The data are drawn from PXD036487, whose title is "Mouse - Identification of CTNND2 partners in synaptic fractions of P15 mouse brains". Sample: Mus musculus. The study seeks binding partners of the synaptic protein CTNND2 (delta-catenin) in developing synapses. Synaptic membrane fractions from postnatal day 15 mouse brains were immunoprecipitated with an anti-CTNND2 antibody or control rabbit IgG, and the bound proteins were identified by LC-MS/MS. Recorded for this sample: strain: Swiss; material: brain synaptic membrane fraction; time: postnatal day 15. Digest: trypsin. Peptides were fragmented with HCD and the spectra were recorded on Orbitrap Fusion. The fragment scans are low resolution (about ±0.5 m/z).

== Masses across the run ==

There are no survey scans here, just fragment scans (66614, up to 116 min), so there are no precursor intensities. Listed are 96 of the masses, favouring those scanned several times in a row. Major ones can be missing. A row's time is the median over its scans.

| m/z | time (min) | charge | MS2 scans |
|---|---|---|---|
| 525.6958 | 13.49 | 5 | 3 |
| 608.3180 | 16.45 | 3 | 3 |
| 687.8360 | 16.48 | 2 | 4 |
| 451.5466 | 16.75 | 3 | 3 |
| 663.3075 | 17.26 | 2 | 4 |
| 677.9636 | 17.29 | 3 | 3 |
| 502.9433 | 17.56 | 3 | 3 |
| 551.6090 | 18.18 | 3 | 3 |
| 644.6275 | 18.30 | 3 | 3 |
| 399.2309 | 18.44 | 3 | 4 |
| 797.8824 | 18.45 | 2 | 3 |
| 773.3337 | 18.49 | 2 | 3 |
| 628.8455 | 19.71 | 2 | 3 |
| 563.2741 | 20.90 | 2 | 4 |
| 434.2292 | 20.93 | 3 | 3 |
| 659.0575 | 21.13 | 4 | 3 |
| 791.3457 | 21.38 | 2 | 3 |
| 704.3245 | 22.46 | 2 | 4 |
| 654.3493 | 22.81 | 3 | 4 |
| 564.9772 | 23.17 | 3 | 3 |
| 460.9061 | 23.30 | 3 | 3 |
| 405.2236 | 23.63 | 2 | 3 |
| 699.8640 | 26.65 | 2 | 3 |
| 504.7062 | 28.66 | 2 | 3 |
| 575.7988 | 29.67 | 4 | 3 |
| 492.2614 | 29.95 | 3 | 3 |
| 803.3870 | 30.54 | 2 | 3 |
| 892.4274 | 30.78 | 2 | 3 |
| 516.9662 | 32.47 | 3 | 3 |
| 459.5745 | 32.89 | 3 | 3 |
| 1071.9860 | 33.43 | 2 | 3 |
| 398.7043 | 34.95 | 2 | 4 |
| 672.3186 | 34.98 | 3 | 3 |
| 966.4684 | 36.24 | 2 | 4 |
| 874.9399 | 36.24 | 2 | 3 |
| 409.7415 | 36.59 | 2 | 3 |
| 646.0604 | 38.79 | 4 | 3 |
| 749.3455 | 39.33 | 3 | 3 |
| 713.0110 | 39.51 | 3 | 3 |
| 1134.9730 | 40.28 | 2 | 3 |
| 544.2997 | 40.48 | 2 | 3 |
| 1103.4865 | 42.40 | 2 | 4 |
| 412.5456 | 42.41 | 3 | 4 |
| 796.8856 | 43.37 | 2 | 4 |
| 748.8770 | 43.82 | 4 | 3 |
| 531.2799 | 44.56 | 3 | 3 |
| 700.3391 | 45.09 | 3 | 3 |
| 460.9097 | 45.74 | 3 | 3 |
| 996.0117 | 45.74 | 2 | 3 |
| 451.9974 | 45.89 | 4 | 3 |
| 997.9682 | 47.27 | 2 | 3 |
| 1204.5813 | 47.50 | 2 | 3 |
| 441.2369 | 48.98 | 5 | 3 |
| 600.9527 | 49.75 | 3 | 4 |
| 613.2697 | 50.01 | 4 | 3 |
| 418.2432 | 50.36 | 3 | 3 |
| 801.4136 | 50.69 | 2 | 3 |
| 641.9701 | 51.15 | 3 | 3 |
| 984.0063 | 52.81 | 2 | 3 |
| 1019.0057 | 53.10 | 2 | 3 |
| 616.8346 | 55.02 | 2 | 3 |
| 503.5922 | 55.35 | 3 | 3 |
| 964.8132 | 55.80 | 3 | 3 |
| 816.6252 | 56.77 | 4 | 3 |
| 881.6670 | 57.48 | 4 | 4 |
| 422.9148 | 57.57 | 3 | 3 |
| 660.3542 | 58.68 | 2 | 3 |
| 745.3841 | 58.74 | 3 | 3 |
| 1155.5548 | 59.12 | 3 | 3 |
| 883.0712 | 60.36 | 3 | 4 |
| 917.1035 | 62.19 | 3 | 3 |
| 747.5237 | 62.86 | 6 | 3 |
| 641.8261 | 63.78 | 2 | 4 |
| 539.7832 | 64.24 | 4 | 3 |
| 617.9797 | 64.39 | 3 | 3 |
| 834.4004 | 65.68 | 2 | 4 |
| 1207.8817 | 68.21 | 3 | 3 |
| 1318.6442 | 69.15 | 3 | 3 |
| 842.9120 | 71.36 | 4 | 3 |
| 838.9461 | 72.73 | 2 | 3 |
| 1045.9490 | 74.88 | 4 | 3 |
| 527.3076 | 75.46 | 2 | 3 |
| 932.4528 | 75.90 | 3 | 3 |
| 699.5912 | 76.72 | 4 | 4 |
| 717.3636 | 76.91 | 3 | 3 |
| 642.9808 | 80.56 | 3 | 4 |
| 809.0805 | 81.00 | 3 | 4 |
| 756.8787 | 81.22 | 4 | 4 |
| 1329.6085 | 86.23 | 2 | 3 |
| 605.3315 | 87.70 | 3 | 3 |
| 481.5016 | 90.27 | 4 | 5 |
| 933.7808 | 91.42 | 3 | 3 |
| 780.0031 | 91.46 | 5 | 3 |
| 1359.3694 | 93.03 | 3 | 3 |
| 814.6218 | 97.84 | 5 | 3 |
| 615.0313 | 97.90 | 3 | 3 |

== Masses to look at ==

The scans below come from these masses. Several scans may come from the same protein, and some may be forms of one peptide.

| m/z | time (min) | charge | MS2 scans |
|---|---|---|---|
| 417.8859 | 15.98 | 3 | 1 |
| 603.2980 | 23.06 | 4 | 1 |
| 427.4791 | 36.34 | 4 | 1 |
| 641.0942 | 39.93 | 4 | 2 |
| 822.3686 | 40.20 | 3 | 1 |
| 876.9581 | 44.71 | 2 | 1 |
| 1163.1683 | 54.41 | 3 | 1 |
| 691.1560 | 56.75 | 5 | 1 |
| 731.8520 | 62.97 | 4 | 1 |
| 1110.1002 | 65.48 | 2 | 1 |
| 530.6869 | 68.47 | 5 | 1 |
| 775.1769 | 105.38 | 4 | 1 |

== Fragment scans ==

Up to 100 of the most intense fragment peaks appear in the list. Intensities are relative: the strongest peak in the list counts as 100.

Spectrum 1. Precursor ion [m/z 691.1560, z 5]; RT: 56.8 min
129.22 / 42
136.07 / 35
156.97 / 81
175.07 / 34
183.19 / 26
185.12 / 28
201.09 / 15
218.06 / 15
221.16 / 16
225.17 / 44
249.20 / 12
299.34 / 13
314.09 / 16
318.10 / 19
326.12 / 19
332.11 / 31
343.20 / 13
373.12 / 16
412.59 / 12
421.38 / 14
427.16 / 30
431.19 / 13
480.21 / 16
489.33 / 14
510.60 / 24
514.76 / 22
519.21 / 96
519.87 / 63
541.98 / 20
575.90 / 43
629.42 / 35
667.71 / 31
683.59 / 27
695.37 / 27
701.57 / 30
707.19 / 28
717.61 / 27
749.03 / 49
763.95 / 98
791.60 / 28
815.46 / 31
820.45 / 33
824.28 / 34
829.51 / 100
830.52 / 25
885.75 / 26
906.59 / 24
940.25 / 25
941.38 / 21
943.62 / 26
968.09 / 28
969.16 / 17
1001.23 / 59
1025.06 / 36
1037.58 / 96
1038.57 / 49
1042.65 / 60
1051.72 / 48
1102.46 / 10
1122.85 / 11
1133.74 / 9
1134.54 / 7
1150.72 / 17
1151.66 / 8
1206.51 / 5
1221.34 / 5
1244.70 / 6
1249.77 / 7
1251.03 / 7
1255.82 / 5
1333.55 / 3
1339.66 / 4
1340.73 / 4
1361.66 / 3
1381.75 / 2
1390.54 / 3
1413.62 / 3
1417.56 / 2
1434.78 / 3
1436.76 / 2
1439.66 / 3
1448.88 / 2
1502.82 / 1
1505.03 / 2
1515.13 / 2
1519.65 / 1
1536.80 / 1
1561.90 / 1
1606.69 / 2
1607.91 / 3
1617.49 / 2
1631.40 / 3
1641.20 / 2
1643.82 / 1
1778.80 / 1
Suggested sequence: SHTLSHASYLRDSAMIDDTVVIPSHQVSALAK as its M+2 isotope
Chance of being right: 0.99
From: Ankyrin-2 (Ank2, Q8C8R3)
Peak annotations: y1-18 129.22, Imm-Y 136.07, y2-17 201.09, y2 218.06, b2 225.17, y3-17 314.09, b3 326.12, b6^2 332.11, y8^2 427.16, y5 489.33, y10^2 519.21, y11^2 575.90, b17^3 629.42, b18^3 667.71, b19^3 701.57, b14^2 763.95, b15^2 829.51, b16^2 885.75, b17^2 943.62, b18^2 1001.23, y10 1037.58, y10 M+1 1038.57, b19-18^2 or y29^3 1042.65, b19^2 1051.72, y11-17 1133.74, y11-17 M+1 1134.54, y11 or b21^2 1150.72, y12 1249.77, b23^2 1255.82, b30-18^2 1607.91

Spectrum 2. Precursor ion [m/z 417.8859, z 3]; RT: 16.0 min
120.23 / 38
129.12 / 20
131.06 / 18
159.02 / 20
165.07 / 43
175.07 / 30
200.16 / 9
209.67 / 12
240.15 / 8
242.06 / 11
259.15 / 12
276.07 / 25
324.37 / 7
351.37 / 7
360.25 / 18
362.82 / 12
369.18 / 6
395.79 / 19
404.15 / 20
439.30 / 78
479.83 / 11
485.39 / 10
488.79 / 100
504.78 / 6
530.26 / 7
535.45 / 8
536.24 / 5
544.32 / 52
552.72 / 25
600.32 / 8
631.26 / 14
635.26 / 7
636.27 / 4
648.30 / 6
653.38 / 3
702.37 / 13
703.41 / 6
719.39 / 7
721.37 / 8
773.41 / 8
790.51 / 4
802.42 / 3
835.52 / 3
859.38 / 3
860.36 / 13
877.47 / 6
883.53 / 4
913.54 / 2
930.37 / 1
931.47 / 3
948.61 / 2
Suggested sequence: FQVSAATESRR
Chance of being right: 0.99
From: Ankyrin-2 (Ank2, Q8C8R3)
Peak annotations: Imm-F 120.23, y1 175.07, y3^2 209.67, b2-17 259.15, b2 276.07, y6-18^2 351.37, y6^2 360.25, y7^2 395.79, y8^2 439.30, y9-18^2 479.83, y9^2 488.79, y10^2 552.72, y5-17 631.26, y5 648.30, y6-17 702.37, y6-17 M+1 703.41, y6 719.39, y7-17 773.41, y7 790.51, y8-17 860.36, y8 877.47

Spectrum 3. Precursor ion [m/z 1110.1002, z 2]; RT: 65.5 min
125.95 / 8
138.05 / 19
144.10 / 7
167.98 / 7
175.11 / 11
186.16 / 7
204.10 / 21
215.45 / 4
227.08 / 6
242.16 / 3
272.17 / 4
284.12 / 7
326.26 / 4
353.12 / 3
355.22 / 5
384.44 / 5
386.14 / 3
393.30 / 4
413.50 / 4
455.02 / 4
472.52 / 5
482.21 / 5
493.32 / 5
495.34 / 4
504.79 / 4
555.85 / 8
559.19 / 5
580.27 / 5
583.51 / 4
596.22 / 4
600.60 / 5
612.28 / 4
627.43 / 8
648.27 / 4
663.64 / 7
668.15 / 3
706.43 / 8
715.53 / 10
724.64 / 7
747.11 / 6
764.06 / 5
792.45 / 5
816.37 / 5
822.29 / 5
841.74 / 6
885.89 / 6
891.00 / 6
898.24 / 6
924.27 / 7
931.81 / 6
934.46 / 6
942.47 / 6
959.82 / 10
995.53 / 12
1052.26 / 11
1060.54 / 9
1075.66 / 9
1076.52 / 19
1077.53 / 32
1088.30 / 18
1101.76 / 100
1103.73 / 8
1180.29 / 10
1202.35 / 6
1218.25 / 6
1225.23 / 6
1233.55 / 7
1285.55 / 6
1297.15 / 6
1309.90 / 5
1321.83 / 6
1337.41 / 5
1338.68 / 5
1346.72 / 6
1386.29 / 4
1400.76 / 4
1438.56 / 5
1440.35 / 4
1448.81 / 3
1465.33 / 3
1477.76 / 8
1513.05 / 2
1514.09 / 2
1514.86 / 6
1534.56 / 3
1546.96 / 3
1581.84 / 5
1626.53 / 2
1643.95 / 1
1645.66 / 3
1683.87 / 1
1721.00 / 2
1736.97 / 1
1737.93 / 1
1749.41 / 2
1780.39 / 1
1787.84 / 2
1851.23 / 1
Suggested sequence: QTPRPAVPGPVGQLDFSPVTR
Chance of being right: 0.90
From: Ankyrin-2 (Ank2, Q8C8R3)
Peak annotations: y1 175.11, y5 559.19, b5 580.27, y6 706.43, y8 934.46, y19^2 995.53, b13 1285.55, b16-17 1643.95, y17 1736.97, y17 M+1 1737.93

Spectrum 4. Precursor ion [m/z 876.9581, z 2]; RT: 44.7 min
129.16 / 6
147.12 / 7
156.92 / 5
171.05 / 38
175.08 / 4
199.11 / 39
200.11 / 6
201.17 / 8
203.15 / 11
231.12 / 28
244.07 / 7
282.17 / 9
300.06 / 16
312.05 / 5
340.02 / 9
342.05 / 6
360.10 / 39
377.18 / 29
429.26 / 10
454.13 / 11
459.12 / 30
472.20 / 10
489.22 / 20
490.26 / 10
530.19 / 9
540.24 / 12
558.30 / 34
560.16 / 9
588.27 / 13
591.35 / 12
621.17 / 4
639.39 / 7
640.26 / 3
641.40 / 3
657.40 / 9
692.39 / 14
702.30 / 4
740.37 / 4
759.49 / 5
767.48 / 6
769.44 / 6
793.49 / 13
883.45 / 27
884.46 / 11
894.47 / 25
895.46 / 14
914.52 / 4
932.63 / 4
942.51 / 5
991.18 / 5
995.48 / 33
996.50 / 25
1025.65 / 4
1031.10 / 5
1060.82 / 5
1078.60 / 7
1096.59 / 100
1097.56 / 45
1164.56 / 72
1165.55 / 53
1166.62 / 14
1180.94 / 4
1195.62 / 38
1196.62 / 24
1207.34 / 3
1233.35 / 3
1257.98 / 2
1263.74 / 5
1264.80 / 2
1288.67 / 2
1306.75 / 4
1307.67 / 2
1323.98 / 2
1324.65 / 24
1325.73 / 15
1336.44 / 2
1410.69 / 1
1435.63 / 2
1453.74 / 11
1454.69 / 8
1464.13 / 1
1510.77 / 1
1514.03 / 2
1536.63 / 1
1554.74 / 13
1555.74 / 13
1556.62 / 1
Suggested sequence: VVTEEVTTTTTTITEK
Chance of being right: 0.99
From: Ankyrin-2 (Ank2, Q8C8R3)
Peak annotations: y1-18 129.16, y1 147.12, a2 171.05, b2 199.11, b3-18 282.17, b3 300.06, y3 377.18, b4 429.26, y4-18 472.20, y9-18^2 489.22, y4 490.26, a5 530.19, b5-18 540.24, b5 558.30, y5 591.35, b6-18 639.39, b6 657.40, y6 692.39, b7-18 740.37, y7 793.49, y8 894.47, y8 M+1 895.46, b9-18 942.51, y9 995.48, y9 M+1 996.50, y10-18 1078.60, y10 1096.59, y10 M+1 1097.56, y11 1195.62, y11 M+1 1196.62, b12 1263.74, b12 M+1 1264.80, y12-18 1306.75, y12 1324.65, y12 M+1 1325.73, y13-18 1435.63, y13 1453.74, y13 M+1 1454.69, y14 1554.74, y14 M+1 1555.74

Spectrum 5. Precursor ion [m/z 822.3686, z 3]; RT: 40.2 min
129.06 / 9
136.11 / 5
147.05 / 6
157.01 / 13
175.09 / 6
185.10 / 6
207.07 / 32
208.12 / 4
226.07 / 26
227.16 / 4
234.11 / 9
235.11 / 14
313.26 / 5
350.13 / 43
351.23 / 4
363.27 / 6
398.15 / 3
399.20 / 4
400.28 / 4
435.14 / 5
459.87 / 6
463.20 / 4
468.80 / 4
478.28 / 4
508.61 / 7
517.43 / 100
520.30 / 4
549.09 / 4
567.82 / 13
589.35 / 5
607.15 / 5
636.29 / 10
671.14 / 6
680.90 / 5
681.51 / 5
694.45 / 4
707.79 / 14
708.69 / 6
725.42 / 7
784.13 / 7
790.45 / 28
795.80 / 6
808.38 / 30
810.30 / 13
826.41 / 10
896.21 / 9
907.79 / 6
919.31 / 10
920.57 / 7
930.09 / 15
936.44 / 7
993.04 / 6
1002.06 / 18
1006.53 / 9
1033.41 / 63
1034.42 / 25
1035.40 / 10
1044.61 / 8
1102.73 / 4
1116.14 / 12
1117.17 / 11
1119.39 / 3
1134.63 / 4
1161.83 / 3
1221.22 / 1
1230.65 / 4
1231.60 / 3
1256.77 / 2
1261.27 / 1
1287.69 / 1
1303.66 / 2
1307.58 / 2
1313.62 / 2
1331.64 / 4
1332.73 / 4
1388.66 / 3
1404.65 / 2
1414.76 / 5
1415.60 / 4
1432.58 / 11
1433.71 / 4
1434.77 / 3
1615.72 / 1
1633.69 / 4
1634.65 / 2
Suggested sequence: no confident match

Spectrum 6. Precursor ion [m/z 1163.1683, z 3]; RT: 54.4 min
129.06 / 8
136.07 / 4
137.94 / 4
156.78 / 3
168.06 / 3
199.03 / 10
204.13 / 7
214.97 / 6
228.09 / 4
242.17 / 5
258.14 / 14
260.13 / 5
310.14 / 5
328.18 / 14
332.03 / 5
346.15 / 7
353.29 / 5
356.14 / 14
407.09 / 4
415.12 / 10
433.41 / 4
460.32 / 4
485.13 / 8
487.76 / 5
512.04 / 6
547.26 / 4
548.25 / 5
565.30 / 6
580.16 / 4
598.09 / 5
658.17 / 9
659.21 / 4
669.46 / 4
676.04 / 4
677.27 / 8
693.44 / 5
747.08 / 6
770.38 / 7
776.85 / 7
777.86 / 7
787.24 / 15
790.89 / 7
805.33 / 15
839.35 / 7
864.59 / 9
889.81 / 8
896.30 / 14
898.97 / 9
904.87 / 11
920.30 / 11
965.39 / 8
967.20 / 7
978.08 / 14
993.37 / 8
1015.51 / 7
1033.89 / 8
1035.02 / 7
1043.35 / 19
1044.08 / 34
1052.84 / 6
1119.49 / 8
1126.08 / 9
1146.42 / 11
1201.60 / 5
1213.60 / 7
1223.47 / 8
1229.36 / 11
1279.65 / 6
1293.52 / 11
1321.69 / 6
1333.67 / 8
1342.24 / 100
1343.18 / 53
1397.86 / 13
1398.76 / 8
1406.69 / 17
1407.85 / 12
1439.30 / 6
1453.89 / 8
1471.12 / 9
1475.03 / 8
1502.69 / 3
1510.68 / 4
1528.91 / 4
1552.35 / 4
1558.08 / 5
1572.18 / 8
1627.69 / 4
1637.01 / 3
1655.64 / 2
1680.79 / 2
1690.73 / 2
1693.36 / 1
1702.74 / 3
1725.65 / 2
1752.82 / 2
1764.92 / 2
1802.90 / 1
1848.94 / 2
Suggested sequence: ESESDQEPEEEIGMTSEKNDETESTETSVLK
Chance of being right: 0.98
From: Ankyrin-2 (Ank2, Q8C8R3)
Peak annotations: y1-18 129.06, b2-18 199.03, y2-18 242.17, y2 260.13, b3-18 328.18, b3 346.15, b4-18 415.12, y5 547.26, b5 548.25, b6-18 658.17, b7-18 787.24, y14^2 790.89, b7 805.33, y8 864.59, y16^2 898.97, y9 993.37, y19^2 1043.35, y11 1223.47, y22^2 1229.36, y23^2 1293.52, y12-17 1321.69, y24^2 1342.24, y25-18^2 or b25-18^2 1397.86, b25^2 or y25^2 1406.69, b26^2 or y26^2 1471.12

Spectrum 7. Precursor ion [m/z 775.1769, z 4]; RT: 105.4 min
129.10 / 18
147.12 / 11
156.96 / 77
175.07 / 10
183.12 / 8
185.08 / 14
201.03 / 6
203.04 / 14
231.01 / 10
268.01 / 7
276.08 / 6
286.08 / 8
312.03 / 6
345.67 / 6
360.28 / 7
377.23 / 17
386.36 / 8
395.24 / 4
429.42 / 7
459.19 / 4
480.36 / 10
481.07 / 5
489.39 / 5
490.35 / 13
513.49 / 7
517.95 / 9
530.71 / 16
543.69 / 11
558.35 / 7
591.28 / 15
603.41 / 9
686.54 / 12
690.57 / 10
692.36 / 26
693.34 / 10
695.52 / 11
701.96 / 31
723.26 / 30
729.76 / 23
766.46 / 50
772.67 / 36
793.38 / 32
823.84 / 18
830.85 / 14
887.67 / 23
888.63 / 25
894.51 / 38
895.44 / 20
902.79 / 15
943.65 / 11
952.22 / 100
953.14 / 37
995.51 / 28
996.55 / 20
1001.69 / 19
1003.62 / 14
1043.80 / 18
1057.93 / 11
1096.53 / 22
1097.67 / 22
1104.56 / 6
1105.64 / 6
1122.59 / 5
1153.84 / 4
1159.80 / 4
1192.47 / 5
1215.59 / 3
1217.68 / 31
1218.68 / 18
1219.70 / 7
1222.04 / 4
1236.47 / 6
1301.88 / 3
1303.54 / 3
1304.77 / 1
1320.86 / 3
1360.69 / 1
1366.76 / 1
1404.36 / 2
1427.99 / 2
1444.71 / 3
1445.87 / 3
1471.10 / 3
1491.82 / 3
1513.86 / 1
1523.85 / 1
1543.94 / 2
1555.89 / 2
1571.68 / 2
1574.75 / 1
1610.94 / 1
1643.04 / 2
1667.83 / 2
Relative to scan 4, this peptide measures about 1344.78 Da heavier. Shared peaks include that scan's y1, y3, y5, y6, y7, y8, y9 and y10. Shifted by that mass: that scan's b2 to 1543.94 (b14 here).
Suggested sequence: RLGYISVVDTLKVVTEEVTTTTTTITEK
Chance of being right: 0.99
From: Ankyrin-2 (Ank2, Q8C8R3)
Peak annotations: a1 or y1-18 129.10, y1 147.12, y2 276.08, b6^2 345.67, y3 377.23, b7^2 395.24, y4 or b4 490.35, y5 591.28, b5 603.41, y6 692.36, y6 M+1 693.34, b19^3 701.96, b13^2 723.26, b14^2 772.67, y7 793.38, b16^2 887.67, b8 888.63, y8 894.51, y8 M+1 895.44, b17^2 952.22, y9 995.51, y9 M+1 996.55, b18^2 1001.69, b9 1003.62, y10 1096.53, b10 1104.56, y20^2 1105.64, b11 1217.68, b11 M+1 1218.68, b13 1444.71, b13 M+1 1445.87, b14 1543.94

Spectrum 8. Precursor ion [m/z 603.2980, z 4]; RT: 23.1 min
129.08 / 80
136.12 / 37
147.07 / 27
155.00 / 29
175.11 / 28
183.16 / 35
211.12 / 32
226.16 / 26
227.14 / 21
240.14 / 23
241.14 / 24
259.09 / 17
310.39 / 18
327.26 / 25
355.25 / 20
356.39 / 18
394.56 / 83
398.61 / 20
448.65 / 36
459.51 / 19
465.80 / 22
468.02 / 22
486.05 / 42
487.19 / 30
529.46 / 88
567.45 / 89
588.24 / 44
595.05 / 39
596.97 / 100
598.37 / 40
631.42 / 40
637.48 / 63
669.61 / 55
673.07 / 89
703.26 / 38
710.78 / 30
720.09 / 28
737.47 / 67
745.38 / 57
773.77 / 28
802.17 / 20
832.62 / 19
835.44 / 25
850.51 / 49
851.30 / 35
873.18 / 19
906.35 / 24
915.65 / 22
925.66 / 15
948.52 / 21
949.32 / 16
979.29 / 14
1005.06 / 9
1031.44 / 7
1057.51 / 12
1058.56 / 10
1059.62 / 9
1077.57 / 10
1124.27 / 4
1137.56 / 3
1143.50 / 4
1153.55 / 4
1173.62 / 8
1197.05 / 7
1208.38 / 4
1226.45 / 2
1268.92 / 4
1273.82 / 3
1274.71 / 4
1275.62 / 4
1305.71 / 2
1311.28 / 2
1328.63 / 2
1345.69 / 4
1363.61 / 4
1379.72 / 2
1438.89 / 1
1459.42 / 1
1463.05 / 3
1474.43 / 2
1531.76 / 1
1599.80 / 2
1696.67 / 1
Suggested sequence: GSPIVQEPEEASEPKEESSPRK
Chance of being right: 0.99
From: Ankyrin-2 (Ank2, Q8C8R3)
Peak annotations: y1-18 129.08, y1 147.07, a4 327.26, b4 355.25, y9^2 529.46, y15^3 567.45, y11^2 637.48, y12^2 673.07, y6 703.26, y13^2 737.47, y14^2 802.17, y7 832.62, y15^2 850.51, y17^2 979.29, y9 1057.51, y9 M+1 1058.56, b11 1137.56, y11 1273.82

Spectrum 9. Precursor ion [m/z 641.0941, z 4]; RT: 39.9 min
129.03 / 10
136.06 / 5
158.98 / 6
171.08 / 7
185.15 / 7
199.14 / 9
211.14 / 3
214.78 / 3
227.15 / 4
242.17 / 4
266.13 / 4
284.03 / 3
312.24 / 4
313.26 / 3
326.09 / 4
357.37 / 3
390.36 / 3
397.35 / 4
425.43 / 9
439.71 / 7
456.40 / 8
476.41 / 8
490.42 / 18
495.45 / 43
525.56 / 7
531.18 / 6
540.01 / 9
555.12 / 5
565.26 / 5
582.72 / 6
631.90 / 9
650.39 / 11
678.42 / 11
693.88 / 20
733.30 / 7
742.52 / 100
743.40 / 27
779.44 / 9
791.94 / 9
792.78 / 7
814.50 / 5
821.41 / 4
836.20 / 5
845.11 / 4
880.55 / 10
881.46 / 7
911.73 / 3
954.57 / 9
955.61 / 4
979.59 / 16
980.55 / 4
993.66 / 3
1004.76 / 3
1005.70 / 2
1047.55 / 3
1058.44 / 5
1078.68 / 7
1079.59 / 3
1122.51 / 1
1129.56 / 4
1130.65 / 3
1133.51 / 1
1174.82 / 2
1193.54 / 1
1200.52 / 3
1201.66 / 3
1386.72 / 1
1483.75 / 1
Suggested sequence: TPIIKTPEVVPSVAAEESHRGSEK
Chance of being right: 0.99
From: Ankyrin-2 (Ank2, Q8C8R3)
Peak annotations: y1-18 129.03, a2 171.08, b2 199.14, b3 312.24, y6^2 357.37, a4 397.35, b4 425.43, b9^2 490.42, y14^3 495.45, b10^2 540.01, y10^2 565.26, b12^2 631.90, y12^2 650.39, y13^2 693.88, y14^2 742.52, y15^2 791.94, b8 880.55, y18^2 954.57, b9 979.59, b9 M+1 980.55, b19^2 993.66, y9 1058.44, b10 1078.68, b10 M+1 1079.59, y10 1129.56, y10 M+1 1130.65, y11 1200.52, y11 M+1 1201.66, y13 1386.72, y14 1483.75

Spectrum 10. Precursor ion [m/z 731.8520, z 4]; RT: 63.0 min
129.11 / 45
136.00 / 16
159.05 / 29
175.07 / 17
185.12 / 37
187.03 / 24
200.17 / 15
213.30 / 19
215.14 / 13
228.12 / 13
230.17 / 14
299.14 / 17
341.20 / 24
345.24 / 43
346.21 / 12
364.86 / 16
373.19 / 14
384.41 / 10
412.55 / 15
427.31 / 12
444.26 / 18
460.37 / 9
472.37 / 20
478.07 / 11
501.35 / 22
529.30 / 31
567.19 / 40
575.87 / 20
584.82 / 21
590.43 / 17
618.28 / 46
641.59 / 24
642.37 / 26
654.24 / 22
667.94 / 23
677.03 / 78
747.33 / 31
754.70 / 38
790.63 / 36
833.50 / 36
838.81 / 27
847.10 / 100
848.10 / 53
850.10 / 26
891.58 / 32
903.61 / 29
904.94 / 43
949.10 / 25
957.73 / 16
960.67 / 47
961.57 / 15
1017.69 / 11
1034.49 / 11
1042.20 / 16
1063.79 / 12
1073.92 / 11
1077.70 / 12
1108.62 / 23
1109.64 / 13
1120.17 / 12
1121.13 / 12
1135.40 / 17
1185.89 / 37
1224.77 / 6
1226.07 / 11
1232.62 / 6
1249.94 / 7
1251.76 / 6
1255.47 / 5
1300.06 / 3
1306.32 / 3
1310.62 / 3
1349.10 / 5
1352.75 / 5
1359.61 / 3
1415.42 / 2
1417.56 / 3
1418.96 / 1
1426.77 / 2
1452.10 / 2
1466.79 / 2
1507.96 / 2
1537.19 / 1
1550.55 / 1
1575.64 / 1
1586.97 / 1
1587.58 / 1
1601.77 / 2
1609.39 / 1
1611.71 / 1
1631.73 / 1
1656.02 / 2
Suggested sequence: VIITKTDADADSWSEIREDDAAFEAR
Chance of being right: 0.95
From: Ankyrin-2 (Ank2, Q8C8R3)
Peak annotations: Imm-W 159.05, y1 175.07, a2 185.12, b2 213.30, y2-18 228.12, b4 427.31, y10^2 590.43, y13^2 or b20^3 754.70, y21^3 790.63, y22^3 833.50, y15^2 891.58, y24^3 904.94, y16^2 949.10, b9 957.73, y18^2 1042.20, b19^2 1073.92, y19^2 1077.70, y20^2 1135.40, y21^2 1185.89, y22^2 1249.94, y23^2 1300.06

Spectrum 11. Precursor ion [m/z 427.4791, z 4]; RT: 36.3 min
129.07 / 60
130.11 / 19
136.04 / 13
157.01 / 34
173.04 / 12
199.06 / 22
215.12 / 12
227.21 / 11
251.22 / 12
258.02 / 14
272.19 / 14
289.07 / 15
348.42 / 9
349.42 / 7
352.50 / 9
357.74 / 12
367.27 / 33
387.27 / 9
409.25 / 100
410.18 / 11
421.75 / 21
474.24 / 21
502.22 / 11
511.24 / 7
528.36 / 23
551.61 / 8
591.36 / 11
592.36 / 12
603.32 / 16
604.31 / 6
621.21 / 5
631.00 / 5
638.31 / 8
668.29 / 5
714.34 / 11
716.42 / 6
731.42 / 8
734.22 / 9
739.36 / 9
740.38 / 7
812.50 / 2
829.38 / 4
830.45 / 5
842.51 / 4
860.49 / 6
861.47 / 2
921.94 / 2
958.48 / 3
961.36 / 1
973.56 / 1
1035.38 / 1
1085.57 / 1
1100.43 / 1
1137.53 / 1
Suggested sequence: IKTFDELEQEAKQK
Chance of being right: 0.99
From: Ankyrin-2 (Ank2, Q8C8R3)
Peak annotations: y1-18 129.07, y2-17 258.02, y7-18^2 421.75, y4 474.24, y9^2 551.61, y5 603.32, y5 M+1 604.31, y6-17 714.34, b6-18 716.42, y6 731.42, b6 734.22, b7-18 829.38, b7-17 830.45, y7-18 842.51, y7 860.49, y7 M+1 861.47, b8-18 958.48, y8 973.56

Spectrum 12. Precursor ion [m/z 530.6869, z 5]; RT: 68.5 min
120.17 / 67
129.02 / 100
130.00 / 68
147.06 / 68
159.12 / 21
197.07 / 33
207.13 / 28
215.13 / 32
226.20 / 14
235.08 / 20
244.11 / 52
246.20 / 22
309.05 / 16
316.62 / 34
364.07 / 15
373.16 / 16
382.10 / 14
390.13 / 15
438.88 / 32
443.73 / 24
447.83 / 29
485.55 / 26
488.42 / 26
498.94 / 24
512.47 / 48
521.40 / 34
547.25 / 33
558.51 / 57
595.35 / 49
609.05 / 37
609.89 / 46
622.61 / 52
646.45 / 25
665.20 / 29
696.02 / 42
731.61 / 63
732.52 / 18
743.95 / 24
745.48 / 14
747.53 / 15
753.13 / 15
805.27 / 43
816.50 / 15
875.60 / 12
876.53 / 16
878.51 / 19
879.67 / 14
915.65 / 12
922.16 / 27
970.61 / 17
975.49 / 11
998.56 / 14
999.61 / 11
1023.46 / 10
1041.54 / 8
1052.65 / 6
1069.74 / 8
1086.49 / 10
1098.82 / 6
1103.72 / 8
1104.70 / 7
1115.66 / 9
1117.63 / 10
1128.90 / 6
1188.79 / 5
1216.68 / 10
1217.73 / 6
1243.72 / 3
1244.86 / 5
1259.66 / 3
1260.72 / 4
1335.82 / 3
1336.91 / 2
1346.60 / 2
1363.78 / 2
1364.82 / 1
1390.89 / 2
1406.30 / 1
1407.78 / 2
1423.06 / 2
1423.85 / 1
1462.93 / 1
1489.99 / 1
Suggested sequence: SGQHHIFSFFAFKENRLPLFVK
Chance of being right: 0.99
From: Ankyrin-2 (Ank2, Q8C8R3)
Peak annotations: Imm-F 120.17, y1-18 129.02, y1 147.06, y2 246.20, a4 382.10, b8^2 447.83, y4-18 or y12^3 488.42, b13^3 512.47, b9^2 521.40, b5 547.25, y9^2 558.51, y10^2 622.61, y11^2 696.02, y12^2 731.61, b19^3 753.13, y13^2 805.27, b8-18 876.53, y14^2 878.51, y15^2 922.16, b9-18 1023.46, b9 1041.54, y9-17 1098.82, y9 1115.66, b19^2 1128.90, b10 1188.79, y10 1243.72, b11 1259.66, y11 1390.89

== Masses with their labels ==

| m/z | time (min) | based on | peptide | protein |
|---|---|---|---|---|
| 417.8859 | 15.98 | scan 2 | FQVSAATESRR | Ank2 |
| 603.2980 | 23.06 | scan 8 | GSPIVQEPEEASEPKEESSPRK | Ank2 |
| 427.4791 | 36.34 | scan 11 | IKTFDELEQEAKQK | Ank2 |
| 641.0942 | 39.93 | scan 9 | TPIIKTPEVVPSVAAEESHRGSEK | Ank2 |
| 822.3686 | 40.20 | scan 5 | no label | - |
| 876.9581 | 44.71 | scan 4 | VVTEEVTTTTTTITEK | Ank2 |
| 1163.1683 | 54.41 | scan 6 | ESESDQEPEEEIGMTSEKNDETESTETSVLK | Ank2 |
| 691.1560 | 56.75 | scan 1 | SHTLSHASYLRDSAMIDDTVVIPSHQVSALAK as its M+2 isotope | Ank2 |
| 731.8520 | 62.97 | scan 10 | VIITKTDADADSWSEIREDDAAFEAR | Ank2 |
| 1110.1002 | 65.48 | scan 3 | QTPRPAVPGPVGQLDFSPVTR | Ank2 |
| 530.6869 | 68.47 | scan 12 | SGQHHIFSFFAFKENRLPLFVK | Ank2 |
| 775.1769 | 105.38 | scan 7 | RLGYISVVDTLKVVTEEVTTTTTTITEK | Ank2 |

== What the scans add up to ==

- Scans 1, 2, 3, 4, 6, 7, 8, 9, 10, 11 and 12: 11 peptides of Ankyrin-2 (Ank2, Q8C8R3). These scans cover residues 803-830, 907-938, 1362-1383, 1425-1455, 2021-2031, 2054-2077, 2554-2567, 2990-3015, 3196-3216 and 3763-3784 of its 3898 residues.